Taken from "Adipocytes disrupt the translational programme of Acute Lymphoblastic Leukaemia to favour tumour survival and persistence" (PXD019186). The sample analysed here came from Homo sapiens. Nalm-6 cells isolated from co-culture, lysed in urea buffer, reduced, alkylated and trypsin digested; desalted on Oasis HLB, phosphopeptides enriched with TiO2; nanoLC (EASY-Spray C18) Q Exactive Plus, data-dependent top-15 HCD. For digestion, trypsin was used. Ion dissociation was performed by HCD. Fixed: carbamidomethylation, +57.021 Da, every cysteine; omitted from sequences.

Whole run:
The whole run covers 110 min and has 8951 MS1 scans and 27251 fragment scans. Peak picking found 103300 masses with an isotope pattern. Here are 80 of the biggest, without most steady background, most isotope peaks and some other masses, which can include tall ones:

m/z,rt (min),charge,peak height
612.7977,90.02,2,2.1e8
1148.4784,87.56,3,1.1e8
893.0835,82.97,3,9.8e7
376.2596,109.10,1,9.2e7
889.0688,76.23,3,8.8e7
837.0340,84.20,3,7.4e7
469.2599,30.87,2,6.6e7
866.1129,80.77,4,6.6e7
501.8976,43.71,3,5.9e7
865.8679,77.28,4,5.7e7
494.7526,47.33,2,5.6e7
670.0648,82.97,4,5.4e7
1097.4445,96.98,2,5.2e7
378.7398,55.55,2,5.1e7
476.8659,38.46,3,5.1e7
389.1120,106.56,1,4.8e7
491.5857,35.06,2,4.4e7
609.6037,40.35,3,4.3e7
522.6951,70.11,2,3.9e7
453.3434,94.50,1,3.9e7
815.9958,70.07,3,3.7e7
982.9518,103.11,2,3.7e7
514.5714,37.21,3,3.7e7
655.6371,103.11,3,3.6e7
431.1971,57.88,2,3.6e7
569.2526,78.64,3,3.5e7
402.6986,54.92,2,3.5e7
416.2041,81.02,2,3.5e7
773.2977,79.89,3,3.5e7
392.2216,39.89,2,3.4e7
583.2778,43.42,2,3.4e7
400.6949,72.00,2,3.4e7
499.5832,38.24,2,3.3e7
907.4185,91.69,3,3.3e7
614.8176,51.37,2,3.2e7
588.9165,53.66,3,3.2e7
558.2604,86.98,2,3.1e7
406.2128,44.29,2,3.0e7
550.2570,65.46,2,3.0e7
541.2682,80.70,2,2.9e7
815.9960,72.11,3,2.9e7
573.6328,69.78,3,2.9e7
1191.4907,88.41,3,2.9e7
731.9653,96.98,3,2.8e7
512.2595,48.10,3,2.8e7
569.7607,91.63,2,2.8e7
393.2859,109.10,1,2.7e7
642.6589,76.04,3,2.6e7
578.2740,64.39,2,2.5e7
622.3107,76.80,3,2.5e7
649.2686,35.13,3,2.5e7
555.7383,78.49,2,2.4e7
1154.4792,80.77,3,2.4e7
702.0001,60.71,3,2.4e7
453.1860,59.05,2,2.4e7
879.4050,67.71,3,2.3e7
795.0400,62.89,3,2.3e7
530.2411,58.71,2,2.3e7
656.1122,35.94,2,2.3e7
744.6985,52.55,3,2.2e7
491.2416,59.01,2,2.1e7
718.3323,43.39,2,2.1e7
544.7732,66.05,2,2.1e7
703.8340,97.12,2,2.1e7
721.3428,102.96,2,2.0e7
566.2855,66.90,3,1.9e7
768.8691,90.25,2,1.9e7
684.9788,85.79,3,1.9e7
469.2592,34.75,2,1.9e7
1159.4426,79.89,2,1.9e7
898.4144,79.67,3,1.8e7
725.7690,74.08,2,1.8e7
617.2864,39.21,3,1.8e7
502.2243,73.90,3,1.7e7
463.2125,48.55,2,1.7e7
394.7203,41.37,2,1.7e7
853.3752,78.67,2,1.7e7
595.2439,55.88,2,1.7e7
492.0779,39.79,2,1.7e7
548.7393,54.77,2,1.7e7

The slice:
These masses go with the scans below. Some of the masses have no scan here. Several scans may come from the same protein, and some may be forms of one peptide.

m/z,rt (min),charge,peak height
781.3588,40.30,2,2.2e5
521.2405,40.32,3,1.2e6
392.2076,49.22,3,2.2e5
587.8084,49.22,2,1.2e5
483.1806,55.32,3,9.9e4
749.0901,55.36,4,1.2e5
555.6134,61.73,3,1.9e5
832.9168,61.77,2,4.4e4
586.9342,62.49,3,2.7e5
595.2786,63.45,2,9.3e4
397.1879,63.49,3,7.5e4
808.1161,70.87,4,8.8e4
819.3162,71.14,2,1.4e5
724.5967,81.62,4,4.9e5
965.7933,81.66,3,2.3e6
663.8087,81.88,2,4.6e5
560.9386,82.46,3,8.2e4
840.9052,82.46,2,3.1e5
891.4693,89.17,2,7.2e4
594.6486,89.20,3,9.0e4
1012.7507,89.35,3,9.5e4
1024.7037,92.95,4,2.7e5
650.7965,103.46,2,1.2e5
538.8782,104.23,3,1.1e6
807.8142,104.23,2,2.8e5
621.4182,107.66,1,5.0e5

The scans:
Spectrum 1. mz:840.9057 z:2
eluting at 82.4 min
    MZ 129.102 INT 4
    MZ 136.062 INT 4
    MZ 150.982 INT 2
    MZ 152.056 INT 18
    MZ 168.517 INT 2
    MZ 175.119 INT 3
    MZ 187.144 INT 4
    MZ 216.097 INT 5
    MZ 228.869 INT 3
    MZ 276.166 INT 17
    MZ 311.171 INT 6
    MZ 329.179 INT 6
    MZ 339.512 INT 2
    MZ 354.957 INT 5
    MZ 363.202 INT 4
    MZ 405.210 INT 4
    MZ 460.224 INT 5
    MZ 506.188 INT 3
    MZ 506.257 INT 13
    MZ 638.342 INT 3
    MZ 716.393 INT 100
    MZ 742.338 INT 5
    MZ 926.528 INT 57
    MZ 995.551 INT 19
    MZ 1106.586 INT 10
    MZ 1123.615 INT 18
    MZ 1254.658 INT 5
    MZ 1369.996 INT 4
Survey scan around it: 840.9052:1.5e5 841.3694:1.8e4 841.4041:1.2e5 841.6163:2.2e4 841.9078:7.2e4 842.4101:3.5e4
What each peak is: 716.393 -> y(6) | 926.528 -> y(8) | 995.551 -> y(9)-H3PO4 | 1123.615 -> y(10)-H3PO4 | 276.166 -> y(2) | 506.257 -> y(4) | 329.179 -> b(3) | 311.171 -> b(3)-H2O | 460.224 -> b(4) | 1254.658 -> y(11)-H3PO4 | 216.097 -> internal-SQ | 405.210 -> y(3) | 175.119 -> y(1)
ID: LSQMQS[+79.9663]PIPLTETR
Confidence in the match: confident
Source protein: Cytoplasmic tRNA 2-thiolation protein 2 (CTU2, Q2VPK5)

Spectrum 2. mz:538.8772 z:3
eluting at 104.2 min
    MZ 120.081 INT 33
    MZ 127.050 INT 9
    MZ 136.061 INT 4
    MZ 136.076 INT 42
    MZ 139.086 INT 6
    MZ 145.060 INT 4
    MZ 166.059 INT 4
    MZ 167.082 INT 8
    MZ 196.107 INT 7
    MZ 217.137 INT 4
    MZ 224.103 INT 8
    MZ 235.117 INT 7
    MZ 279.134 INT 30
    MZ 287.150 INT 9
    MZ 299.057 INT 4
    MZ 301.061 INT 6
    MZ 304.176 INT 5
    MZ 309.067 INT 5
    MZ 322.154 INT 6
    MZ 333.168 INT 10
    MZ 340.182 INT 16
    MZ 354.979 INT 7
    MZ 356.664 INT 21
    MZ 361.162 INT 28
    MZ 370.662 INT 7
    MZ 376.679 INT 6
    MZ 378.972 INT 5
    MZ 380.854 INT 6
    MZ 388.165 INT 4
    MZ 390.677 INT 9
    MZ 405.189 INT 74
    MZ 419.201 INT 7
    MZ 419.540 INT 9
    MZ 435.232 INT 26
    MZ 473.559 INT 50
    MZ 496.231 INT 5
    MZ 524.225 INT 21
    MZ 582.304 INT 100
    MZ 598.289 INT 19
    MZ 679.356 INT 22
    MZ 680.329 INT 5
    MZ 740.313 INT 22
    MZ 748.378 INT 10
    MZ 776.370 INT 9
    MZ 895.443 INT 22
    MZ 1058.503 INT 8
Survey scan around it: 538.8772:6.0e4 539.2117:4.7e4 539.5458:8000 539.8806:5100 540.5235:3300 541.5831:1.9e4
What each peak is: 582.304 -> y(4) | 136.076 -> immonium Y | 120.081 -> immonium F | 279.134 -> y(2) | 361.162 -> b(4)-H3PO4 | 435.232 -> y(3) | 895.443 -> y(7)-H3PO4 | 679.356 -> y(5) | 524.225 -> b(5)-H3PO4 | 598.289 -> y(9)-H3PO4²⁺ | 340.182 -> y(5)²⁺ | 748.378 -> y(6)-H3PO4 | 127.050 -> b(2)-H3PO4 | 224.103 -> b(3)-H3PO4 | 1058.503 -> y(8)-H3PO4 | 304.176 -> internal-FR
ID: GS[+79.9663]PHYFS[+79.9663]PFRPY
Confidence in the match: confident
Source protein: Serine/arginine-rich splicing factor 9 (SRSF9, Q13242)

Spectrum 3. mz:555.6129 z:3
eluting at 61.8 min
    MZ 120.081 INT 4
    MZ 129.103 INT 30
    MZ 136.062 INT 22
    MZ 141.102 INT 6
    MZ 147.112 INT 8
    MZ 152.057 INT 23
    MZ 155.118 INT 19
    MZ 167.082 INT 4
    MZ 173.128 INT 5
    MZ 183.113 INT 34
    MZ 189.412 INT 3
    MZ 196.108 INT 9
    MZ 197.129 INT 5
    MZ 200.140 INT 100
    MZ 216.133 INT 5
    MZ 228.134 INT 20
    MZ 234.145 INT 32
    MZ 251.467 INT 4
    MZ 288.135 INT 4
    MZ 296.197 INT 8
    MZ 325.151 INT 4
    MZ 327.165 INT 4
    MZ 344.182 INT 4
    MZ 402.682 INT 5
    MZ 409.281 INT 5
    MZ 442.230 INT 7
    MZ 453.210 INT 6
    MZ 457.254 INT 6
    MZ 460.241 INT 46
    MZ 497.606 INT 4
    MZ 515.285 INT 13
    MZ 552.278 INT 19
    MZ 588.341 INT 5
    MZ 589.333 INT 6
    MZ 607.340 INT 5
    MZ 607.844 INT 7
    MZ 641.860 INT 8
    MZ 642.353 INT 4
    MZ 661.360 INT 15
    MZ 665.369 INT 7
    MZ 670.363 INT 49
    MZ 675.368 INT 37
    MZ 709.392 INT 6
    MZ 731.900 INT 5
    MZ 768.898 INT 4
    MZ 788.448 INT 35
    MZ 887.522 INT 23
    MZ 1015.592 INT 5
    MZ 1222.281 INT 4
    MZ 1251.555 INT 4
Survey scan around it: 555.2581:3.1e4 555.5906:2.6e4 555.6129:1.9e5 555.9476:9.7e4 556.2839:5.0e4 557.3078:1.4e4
What each peak is: 200.140 -> a(2) | 670.363 -> y(13)-H3PO4²⁺ | 460.241 -> y(4) | 675.368 -> y(6) | 788.448 -> y(7) | 234.145 -> y(2) | 129.103 -> y(1)-H2O | 887.522 -> y(8) | 228.134 -> b(2) | 552.278 -> b(6)-H3PO4 | 641.860 -> y(12)-H3PO4²⁺ | 147.112 -> y(1) | 442.230 -> y(4)-H2O | 607.844 -> y(11)²⁺ isotope | 607.340 -> y(11)²⁺ | 1015.592 -> y(9) | 588.341 -> y(5) | 216.133 -> y(2)-H2O | 327.165 -> internal-PTQ
ID: NLGS[+79.9663]PTQVISKPESK
Confidence in the match: confident
Source protein: TERF1-interacting nuclear factor 2 (TINF2, Q9BSI4)

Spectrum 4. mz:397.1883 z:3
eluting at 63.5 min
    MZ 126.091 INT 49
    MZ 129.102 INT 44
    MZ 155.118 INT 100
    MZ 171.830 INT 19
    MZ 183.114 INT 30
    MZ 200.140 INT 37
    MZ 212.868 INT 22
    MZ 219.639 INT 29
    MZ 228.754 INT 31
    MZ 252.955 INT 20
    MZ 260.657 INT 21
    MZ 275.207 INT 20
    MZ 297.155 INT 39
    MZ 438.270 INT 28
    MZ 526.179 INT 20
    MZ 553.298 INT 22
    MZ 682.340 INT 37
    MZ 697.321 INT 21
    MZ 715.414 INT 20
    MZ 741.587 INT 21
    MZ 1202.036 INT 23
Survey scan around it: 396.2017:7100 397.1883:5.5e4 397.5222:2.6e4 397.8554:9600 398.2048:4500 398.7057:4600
What each peak is: 129.102 -> y(1)-H2O | 297.155 -> b(3)-H3PO4 | 682.340 -> y(5) | 183.114 -> b(2)-H3PO4 | 219.639 -> y(3)²⁺ | 438.270 -> y(3) | 553.298 -> y(4) | 275.207 -> y(2)
ID: S[+79.9663]LNLEDYKK
Confidence in the match: confident
Source protein: RNA polymerase-associated protein RTF1 homolog (RTF1, Q92541)

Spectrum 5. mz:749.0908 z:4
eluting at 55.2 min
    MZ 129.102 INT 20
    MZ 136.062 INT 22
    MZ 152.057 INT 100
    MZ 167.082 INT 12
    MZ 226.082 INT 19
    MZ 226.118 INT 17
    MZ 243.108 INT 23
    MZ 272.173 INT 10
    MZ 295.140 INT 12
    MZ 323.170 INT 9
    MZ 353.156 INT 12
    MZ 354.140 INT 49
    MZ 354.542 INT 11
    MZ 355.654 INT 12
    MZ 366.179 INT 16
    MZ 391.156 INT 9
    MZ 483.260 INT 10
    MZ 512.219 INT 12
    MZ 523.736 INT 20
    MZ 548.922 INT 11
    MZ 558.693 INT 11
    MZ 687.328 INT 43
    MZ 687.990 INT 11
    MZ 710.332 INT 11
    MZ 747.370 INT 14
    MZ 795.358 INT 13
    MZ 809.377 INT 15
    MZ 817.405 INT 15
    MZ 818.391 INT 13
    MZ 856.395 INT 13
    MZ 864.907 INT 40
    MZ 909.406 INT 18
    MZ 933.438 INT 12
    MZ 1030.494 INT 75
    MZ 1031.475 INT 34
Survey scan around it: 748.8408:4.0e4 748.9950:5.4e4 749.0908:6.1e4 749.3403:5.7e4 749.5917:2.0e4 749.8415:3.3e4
What each peak is: 1030.494 -> y(19)²⁺ | 354.140 -> b(3)-NH3 | 687.328 -> y(19)³⁺ | 864.907 -> y(16)²⁺ | 243.108 -> b(2) | 129.102 -> y(1)-H2O | 523.736 -> y(9)²⁺ | 226.082 -> b(2)-NH3 | 909.406 -> y(8) | 226.118 -> internal-PQ | 795.358 -> y(7) | 856.395 -> y(16)-NH3²⁺ | 353.156 -> b(3)-H2O | 933.438 -> y(17)²⁺ | 323.170 -> internal-PQP
ID: QNQVAS[+79.9663]PQPPHPGEITNAHNSSCISNK with an M+1 precursor
Confidence in the match: fairly confident
Source protein: SURP and G-patch domain-containing protein 1 (SUGP1, Q8IWZ8)

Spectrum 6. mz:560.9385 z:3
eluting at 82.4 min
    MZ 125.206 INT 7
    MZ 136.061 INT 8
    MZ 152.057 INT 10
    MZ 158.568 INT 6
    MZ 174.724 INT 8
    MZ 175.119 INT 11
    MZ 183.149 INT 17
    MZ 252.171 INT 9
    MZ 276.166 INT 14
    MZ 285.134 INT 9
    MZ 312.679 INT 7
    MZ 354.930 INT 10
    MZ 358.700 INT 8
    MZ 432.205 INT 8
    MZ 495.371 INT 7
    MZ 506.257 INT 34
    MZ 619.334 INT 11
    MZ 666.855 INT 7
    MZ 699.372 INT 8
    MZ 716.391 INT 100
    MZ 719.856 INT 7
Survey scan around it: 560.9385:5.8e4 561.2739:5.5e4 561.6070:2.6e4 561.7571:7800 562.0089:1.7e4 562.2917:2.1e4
Same neutral mass as scan 1, at another charge and at about the same time. Recurring here: scan 1's y(1), y(2), y(4) and y(6).
What each peak is: 716.391 -> y(6) | 506.257 -> y(4) | 276.166 -> y(2) | 175.119 -> y(1) | 619.334 -> y(5) | 358.700 -> y(6)²⁺ | 699.372 -> y(6)-NH3
ID: LSQMQS[+79.9663]PIPLTETR
Confidence in the match: leaning
Lower-ranked matches: LS[+79.9663]QMQSPIPLTETR - doubtful
The peaks do not settle the modification site.
Source protein: Cytoplasmic tRNA 2-thiolation protein 2 (CTU2, Q2VPK5)

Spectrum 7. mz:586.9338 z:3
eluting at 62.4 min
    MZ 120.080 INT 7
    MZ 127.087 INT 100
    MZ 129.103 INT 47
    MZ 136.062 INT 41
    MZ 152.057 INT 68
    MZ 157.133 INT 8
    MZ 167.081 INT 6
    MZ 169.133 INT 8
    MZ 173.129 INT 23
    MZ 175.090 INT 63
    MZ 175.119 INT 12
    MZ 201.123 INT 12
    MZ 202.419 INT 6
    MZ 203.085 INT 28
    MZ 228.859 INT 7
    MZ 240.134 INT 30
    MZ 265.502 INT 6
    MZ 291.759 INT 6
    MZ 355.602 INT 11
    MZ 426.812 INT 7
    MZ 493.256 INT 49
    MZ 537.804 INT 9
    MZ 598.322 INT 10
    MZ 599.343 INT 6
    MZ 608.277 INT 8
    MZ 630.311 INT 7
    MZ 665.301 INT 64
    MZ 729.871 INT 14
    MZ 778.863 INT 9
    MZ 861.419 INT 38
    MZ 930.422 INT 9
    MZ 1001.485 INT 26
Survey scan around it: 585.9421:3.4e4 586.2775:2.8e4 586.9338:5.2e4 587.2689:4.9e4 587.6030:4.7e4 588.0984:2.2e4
What each peak is: 665.301 -> y(6) | 175.090 -> a(2) | 493.256 -> y(4) | 861.419 -> y(8) | 203.085 -> b(2) | 1001.485 -> y(10)-H3PO4 | 173.129 -> internal-TV-CO | 729.871 -> y(14)-H3PO4²⁺ | 175.119 -> y(1) | 201.123 -> internal-TV | 778.863 -> y(14)²⁺ | 608.277 -> y(5) | 120.080 -> immonium F
ID: AMTVEKAS[+79.9663]PVGDGNFR
Confidence in the match: fairly confident
Source protein: C2 domain-containing protein 5 (C2CD5, Q86YS7)

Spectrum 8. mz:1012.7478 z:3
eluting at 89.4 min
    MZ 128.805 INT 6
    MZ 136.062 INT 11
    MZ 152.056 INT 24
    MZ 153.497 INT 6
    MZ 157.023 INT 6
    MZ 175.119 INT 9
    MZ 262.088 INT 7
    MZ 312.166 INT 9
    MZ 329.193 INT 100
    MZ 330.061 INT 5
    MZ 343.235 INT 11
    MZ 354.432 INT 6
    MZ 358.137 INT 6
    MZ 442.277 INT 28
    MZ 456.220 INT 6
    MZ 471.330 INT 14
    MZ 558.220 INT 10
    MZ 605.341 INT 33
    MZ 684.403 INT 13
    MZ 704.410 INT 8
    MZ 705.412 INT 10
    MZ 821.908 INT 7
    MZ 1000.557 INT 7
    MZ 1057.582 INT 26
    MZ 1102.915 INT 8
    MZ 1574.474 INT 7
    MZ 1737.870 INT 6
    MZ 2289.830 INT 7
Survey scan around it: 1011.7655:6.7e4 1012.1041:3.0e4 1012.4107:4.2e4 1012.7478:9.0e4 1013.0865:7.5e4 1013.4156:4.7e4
What each peak is: 329.193 -> y(3) | 605.341 -> y(5) | 442.277 -> y(4) | 1057.582 -> y(10) | 558.220 -> internal-PMEAE | 705.412 -> y(6) isotope | 312.166 -> y(3)-NH3 | 175.119 -> y(1) | 704.410 -> y(6) | 1000.557 -> y(9) | 262.088 -> b(2)
ID: TCETGEPMEAESGDTS[+79.9663]SEGPAQVYLPGR with an M+1 precursor
Confidence in the match: doubtful
Lower-ranked matches: TCETGEPMEAESGDTSS[+79.9663]EGPAQVYLPGR with an M+1 precursor - doubtful; TCETGEPMEAES[+79.9663]GDTSSEGPAQVYLPGR with an M+1 precursor - doubtful; TCET[+79.9663]GEPMEAESGDTSSEGPAQVYLPGR with an M+1 precursor - doubtful
The peaks do not settle the modification site.
Source protein: Glutamate-rich WD repeat-containing protein 1 (GRWD1, Q9BQ67), if the peptide is right

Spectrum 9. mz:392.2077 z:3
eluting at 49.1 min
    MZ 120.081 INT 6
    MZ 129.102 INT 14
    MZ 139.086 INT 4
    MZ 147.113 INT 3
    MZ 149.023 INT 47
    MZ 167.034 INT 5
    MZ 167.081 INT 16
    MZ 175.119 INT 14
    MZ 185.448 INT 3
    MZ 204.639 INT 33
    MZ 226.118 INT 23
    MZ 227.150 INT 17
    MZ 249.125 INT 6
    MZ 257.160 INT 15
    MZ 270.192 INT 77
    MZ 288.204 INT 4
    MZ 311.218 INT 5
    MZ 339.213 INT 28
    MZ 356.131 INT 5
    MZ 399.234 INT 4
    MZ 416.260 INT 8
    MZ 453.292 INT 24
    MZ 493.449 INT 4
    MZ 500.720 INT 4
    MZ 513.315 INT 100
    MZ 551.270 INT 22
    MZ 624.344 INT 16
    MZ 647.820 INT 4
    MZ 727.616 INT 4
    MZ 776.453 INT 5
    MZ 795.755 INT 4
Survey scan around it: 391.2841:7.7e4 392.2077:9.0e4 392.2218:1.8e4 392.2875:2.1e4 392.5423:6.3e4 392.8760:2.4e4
What each peak is: 513.315 -> y(4) | 270.192 -> b(2) | 339.213 -> b(3)-H3PO4 | 226.118 -> internal-PQ | 624.344 -> y(5)-NH3 | 257.160 -> y(4)²⁺ | 175.119 -> y(1) | 416.260 -> y(3) | 399.234 -> y(3)-NH3 | 288.204 -> y(2)
ID: RLS[+79.9663]PQPQIR
Confidence in the match: confident
Source protein: Coiled-coil domain-containing protein 14 (CCDC14, Q49A88)

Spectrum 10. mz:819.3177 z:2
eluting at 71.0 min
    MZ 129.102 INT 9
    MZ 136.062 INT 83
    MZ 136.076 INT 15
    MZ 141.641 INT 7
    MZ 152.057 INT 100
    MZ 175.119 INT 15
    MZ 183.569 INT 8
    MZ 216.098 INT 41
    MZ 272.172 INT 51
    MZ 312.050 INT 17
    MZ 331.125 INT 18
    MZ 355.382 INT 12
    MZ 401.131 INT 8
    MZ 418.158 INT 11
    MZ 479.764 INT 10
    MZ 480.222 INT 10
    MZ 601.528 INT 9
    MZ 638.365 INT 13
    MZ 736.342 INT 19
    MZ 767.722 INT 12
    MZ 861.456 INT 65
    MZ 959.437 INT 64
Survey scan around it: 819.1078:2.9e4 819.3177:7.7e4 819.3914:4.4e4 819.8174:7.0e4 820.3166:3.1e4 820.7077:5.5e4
What each peak is: 959.437 -> y(9)-H3PO4 | 272.172 -> y(2) | 216.098 -> b(2) | 736.342 -> y(6) | 331.125 -> b(3) | 136.076 -> immonium Y | 175.119 -> y(1) | 638.365 -> y(6)-H3PO4 | 418.158 -> b(4) | 480.222 -> y(9)-H3PO4²⁺ | 401.131 -> b(4)-NH3
ID: SQDSYPGS[+79.9663]PSLS[+79.9663]PR
Confidence in the match: fairly confident
Lower-ranked matches: SQDSYPGS[+79.9663]PS[+79.9663]LSPR - doubtful
The peaks do not settle the modification site.
Source protein: Ran-binding protein 10 (RANBP10, Q6VN20)

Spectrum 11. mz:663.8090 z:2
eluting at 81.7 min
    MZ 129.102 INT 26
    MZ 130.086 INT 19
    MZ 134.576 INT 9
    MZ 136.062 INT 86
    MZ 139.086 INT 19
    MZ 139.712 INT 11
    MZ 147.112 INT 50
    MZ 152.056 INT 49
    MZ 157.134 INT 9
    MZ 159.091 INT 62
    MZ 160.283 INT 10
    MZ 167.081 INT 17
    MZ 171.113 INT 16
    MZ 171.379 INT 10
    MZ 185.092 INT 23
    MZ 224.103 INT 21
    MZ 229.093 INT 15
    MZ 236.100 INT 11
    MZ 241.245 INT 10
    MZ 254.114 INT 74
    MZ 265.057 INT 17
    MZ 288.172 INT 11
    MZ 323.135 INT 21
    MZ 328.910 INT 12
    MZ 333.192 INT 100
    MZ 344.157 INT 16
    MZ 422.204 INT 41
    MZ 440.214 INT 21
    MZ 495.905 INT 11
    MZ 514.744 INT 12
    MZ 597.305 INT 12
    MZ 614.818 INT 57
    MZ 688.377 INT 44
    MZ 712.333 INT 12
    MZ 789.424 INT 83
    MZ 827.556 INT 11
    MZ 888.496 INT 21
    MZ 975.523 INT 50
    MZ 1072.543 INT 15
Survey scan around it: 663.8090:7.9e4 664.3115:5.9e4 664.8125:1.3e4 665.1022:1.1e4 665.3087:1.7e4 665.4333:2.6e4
What each peak is: 333.192 -> y(2) | 789.424 -> y(7) | 254.114 -> b(3)-H3PO4 | 159.091 -> immonium W | 614.818 -> p-H3PO4²⁺ | 147.112 -> y(1) | 975.523 -> y(9) | 688.377 -> y(6) | 129.102 -> y(1)-H2O | 185.092 -> internal-PS | 440.214 -> b(5)-H3PO4 | 888.496 -> y(8) | 130.086 -> y(1)-NH3 | 265.057 -> b(2) | 167.081 -> b(2)-H3PO4 | 344.157 -> internal-TGNA | 712.333 -> b(8)-H3PO4
ID: S[+79.9663]PSSVTGNALWK
Confidence in the match: fairly confident
Source protein: Telomeric repeat-binding factor 2-interacting protein 1 (TERF2IP, Q9NYB0)

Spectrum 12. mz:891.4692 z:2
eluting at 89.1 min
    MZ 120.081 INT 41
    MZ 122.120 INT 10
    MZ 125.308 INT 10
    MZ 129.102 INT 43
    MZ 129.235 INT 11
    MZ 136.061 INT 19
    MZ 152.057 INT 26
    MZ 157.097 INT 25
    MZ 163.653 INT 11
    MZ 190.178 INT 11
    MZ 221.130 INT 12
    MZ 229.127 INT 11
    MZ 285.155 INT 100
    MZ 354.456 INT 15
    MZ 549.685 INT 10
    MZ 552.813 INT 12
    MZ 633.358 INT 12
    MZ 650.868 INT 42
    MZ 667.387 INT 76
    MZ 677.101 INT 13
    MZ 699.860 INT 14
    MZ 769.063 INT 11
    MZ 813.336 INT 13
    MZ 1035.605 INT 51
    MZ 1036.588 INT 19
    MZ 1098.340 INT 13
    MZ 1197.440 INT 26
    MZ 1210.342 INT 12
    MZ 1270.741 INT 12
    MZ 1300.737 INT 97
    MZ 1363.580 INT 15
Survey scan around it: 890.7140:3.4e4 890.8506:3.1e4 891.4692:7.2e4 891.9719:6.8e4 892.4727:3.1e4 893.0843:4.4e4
What each peak is: 285.155 -> b(3) | 1300.737 -> y(13)-H3PO4 | 667.387 -> y(6) | 129.102 -> a(2) | 650.868 -> y(13)-H3PO4²⁺ | 157.097 -> b(2) | 699.860 -> y(13)²⁺ | 552.813 -> y(11)-H3PO4²⁺ | 229.127 -> y(2)-NH3
ID: GVQVPVS[+79.9663]PGTIPQPVAR
Confidence in the match: fairly confident
Source protein: Protein Jade-1 (JADE1, Q6IE81)

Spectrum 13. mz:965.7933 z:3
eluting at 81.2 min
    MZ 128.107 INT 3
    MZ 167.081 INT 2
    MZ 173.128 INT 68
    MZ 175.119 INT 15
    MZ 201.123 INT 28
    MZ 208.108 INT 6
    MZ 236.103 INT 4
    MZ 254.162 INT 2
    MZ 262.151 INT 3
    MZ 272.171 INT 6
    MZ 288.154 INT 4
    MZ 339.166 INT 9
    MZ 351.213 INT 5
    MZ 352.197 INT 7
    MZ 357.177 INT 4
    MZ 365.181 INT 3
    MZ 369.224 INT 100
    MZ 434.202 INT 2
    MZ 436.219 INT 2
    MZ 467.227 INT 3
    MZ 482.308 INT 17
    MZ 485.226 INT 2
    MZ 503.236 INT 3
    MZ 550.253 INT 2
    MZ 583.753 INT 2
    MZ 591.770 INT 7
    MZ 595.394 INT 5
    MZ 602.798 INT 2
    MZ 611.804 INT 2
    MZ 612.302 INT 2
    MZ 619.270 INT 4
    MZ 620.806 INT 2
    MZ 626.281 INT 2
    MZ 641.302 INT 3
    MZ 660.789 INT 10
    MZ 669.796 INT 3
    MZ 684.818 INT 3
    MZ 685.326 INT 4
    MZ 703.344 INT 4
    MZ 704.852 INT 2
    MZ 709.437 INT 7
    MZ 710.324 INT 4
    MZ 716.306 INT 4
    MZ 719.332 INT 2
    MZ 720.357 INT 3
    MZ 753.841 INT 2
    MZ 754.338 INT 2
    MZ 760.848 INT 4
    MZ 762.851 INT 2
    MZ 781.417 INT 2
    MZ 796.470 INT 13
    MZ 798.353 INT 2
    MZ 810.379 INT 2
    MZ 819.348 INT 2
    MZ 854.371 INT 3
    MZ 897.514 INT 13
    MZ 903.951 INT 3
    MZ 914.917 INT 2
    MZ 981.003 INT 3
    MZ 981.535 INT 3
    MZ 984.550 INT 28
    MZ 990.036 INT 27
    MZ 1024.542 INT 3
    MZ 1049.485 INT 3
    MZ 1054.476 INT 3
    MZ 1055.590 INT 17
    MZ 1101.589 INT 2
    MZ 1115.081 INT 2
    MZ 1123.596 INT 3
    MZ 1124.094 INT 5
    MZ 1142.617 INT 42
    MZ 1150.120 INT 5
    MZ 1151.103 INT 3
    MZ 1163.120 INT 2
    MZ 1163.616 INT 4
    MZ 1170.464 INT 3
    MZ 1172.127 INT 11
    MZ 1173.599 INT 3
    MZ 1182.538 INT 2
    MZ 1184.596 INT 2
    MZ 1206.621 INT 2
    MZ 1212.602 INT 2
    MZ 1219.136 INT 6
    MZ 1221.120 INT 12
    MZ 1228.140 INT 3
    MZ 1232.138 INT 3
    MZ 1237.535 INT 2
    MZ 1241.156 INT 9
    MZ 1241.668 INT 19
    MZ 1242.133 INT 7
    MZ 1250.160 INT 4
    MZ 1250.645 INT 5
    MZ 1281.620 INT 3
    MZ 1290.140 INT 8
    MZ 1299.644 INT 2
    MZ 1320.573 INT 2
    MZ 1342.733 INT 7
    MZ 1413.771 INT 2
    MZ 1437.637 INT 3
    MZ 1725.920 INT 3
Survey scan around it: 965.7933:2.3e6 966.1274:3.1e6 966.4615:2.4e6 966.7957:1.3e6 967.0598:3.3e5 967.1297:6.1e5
What each peak is: 369.224 -> y(3) | 173.128 -> a(2) | 1142.617 -> y(11) | 201.123 -> b(2) | 984.550 -> y(9) | 990.036 -> y(20)²⁺ | 1055.590 -> y(10) | 482.308 -> y(4) | 175.119 -> y(1) | 897.514 -> y(8) | 796.470 -> y(7) | 1221.120 -> y(24)²⁺ | 1172.127 -> y(24)-H3PO4²⁺ | 709.437 -> y(6) | 352.197 -> y(3)-NH3 | 1342.733 -> y(13) | 272.171 -> y(2) | 351.213 -> y(3)-H2O | 595.394 -> y(5) | 1124.094 -> y(23)-H3PO4²⁺ isotope | 357.177 -> b(4)-H3PO4 | 288.154 -> b(3) | 1123.596 -> y(23)-H3PO4²⁺ | 1725.920 -> y(18) | 1170.464 -> b(10) | 1024.542 -> y(21)-H3PO4²⁺ | 1413.771 -> y(14) | 1212.602 -> y(24)-NH3²⁺ | 254.162 -> y(2)-H2O
ID: TVSS[+79.9663]PPTS[+79.9663]PRPGSAATVSASTSNIIPPR
Confidence in the match: fairly confident
Source protein: Signal recognition particle subunit SRP72 (SRP72, O76094)

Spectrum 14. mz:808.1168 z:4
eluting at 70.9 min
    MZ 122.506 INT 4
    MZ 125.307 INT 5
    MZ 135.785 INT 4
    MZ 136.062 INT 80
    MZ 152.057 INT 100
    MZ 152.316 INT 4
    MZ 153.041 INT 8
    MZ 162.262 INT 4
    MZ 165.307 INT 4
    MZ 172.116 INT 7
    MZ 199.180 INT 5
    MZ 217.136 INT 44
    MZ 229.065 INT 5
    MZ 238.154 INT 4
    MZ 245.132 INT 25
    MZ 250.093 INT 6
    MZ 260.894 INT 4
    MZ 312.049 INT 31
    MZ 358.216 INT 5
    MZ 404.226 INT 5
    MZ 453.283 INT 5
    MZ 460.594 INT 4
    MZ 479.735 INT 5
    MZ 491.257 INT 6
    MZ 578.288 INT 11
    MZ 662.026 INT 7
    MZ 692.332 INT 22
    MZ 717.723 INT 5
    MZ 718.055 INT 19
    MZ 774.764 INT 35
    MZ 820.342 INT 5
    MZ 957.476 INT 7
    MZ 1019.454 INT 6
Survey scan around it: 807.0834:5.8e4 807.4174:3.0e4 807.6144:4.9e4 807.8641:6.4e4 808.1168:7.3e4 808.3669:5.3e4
What each peak is: 217.136 -> a(2) | 245.132 -> b(2) | 692.332 -> y(7) | 578.288 -> y(6) | 491.257 -> y(5) | 1019.454 -> b(21)-H3PO4²⁺ | 358.216 -> b(3) | 404.226 -> y(4)
ID: MLLAAGS[+79.9663]AASGNNHRDDDTASVTSLNSSATGR with an M+2 precursor
Confidence in the match: doubtful
Lower-ranked matches: MLLAAGSAASGNNHRDDDTAS[+79.9663]VTSLNSSATGR with an M+2 precursor - doubtful; MLLAAGSAAS[+79.9663]GNNHRDDDTASVTSLNSSATGR with an M+2 precursor - doubtful; MLLAAGSAASGNNHRDDDTASVTS[+79.9663]LNSSATGR with an M+2 precursor - doubtful
The peaks do not settle the modification site.
Source protein: Transcription initiation factor TFIID subunit 1 (TAF1, P21675), if the peptide is right

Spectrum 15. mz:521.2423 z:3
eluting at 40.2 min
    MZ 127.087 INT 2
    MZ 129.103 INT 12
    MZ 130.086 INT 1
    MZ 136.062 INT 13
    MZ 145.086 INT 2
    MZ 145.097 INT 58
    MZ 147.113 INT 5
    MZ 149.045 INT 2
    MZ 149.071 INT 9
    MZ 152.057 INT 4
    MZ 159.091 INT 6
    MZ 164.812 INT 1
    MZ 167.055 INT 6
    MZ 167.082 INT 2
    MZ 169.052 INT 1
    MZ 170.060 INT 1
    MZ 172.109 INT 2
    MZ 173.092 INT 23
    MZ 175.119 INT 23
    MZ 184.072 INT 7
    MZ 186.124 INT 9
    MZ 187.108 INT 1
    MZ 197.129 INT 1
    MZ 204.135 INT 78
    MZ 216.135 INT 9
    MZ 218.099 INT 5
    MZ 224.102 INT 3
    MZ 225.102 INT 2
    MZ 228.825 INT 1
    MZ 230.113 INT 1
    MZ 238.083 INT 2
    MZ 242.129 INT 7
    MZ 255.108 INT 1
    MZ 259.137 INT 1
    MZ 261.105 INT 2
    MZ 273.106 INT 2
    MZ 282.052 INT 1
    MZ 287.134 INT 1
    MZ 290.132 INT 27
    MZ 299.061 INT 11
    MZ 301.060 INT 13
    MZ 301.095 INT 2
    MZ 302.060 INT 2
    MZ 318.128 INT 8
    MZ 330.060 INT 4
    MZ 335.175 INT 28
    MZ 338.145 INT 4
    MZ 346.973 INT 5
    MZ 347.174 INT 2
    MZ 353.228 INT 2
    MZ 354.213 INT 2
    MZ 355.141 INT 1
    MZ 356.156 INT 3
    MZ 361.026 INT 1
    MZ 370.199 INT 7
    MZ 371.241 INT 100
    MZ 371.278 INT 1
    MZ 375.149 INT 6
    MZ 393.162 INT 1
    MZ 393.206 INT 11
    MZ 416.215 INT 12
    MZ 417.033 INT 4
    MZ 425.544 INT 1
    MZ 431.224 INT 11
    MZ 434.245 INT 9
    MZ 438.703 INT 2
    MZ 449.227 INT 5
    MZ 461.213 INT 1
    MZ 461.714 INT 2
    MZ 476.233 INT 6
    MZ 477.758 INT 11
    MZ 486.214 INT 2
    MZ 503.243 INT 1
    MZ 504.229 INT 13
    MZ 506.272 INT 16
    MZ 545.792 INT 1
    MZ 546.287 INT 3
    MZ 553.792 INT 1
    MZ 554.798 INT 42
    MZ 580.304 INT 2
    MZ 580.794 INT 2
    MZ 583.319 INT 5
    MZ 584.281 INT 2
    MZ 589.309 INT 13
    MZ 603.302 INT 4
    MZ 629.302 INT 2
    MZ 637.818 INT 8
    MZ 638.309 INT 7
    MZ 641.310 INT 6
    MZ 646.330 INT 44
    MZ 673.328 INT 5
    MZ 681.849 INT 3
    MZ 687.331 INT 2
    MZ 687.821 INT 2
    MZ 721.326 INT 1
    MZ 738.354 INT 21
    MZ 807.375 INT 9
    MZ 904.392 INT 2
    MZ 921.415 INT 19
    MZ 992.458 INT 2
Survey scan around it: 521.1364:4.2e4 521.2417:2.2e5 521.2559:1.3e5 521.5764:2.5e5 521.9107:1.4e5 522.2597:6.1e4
What each peak is: 371.241 -> y(3) | 145.097 -> a(2) | 646.330 -> y(13)-H3PO4²⁺ | 554.798 -> y(11)²⁺ | 173.092 -> b(2) | 175.119 -> y(1) | 506.272 -> y(10)²⁺ | 589.309 -> y(12)-H3PO4²⁺ | 477.758 -> y(9)²⁺ | 434.245 -> y(8)²⁺ | 186.124 -> y(3)²⁺ | 583.319 -> y(5) | 546.287 -> y(11)-NH3²⁺ | 681.849 -> y(14)-H3PO4²⁺ | 356.156 -> b(4)-H3PO4 | 353.228 -> y(3)-H2O | 354.213 -> y(3)-NH3 | 197.129 -> internal-PV | 545.792 -> y(11)-H2O²⁺ | 287.134 -> b(3) | 259.137 -> a(3)
ID: TANS[+79.9663]PGSGARPDPVR
Confidence in the match: confident
Source protein: Probable ATP-dependent RNA helicase DDX10 (DDX10, Q13206)

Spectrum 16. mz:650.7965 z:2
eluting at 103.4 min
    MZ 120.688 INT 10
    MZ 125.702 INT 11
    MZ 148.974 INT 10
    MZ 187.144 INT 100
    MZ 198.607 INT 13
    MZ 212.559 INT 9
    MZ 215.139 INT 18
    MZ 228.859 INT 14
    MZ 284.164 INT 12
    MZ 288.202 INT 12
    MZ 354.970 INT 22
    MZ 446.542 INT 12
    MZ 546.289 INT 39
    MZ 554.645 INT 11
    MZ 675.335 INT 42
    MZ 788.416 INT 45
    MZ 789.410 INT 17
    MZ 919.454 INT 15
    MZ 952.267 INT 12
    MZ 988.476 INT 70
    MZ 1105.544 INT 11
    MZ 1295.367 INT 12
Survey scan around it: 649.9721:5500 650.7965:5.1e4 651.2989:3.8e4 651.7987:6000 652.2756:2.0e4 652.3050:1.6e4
What each peak is: 187.144 -> a(2) | 988.476 -> y(8)-H3PO4 | 788.416 -> y(6) | 675.335 -> y(5) | 546.289 -> y(4) | 215.139 -> b(2) | 919.454 -> y(7) | 284.164 -> b(3)-H3PO4 | 288.202 -> y(2)
ID: TLS[+79.9663]MIEEEIR
Confidence in the match: confident
Source protein: PALM2-AKAP2 fusion protein (PALM2AKAP2, Q9Y2D5)

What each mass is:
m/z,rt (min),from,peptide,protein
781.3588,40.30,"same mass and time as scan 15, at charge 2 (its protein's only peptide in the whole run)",TANS[+79.9663]PGSGARPDPVR,DDX10 (rests on one peptide)
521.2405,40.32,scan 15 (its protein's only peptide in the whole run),TANS[+79.9663]PGSGARPDPVR,DDX10 (rests on one peptide)
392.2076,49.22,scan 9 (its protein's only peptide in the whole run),RLS[+79.9663]PQPQIR,CCDC14 (rests on one peptide)
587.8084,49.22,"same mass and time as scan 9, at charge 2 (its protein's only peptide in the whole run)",RLS[+79.9663]PQPQIR,CCDC14 (rests on one peptide)
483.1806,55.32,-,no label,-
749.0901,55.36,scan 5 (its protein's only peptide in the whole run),QNQVAS[+79.9663]PQPPHPGEITNAHNSSCISNK with an M+1 precursor,SUGP1 (rests on one peptide)
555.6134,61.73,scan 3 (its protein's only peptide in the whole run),NLGS[+79.9663]PTQVISKPESK,TINF2 (rests on one peptide)
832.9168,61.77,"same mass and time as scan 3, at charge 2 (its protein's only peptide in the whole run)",NLGS[+79.9663]PTQVISKPESK,TINF2 (rests on one peptide)
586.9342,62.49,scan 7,AMTVEKAS[+79.9663]PVGDGNFR,C2CD5
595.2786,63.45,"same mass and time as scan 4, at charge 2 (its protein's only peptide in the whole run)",S[+79.9663]LNLEDYKK,RTF1 (rests on one peptide)
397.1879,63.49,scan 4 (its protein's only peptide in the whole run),S[+79.9663]LNLEDYKK,RTF1 (rests on one peptide)
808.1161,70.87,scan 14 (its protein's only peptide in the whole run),MLLAAGS[+79.9663]AASGNNHRDDDTASVTSLNSSATGR with an M+2 precursor (only a guess),"TAF1, if the peptide is right (rests on one peptide)"
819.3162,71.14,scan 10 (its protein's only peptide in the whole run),SQDSYPGS[+79.9663]PSLS[+79.9663]PR (site uncertain),RANBP10 (rests on one peptide)
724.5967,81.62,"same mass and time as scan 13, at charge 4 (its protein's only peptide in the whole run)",TVSS[+79.9663]PPTS[+79.9663]PRPGSAATVSASTSNIIPPR,SRP72 (rests on one peptide)
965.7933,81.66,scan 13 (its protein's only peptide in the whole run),TVSS[+79.9663]PPTS[+79.9663]PRPGSAATVSASTSNIIPPR,SRP72 (rests on one peptide)
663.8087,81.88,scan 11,S[+79.9663]PSSVTGNALWK,TERF2IP
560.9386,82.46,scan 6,LSQMQS[+79.9663]PIPLTETR (site uncertain),CTU2
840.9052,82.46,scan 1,LSQMQS[+79.9663]PIPLTETR,CTU2
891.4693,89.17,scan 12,GVQVPVS[+79.9663]PGTIPQPVAR,JADE1
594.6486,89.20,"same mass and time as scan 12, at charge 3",GVQVPVS[+79.9663]PGTIPQPVAR,JADE1
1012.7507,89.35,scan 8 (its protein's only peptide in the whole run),TCETGEPMEAESGDTS[+79.9663]SEGPAQVYLPGR with an M+1 precursor (only a guess),"GRWD1, if the peptide is right (rests on one peptide)"
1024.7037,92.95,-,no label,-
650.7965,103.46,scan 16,TLS[+79.9663]MIEEEIR,PALM2AKAP2
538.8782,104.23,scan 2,GS[+79.9663]PHYFS[+79.9663]PFRPY,SRSF9
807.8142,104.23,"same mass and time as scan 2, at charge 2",GS[+79.9663]PHYFS[+79.9663]PFRPY,SRSF9
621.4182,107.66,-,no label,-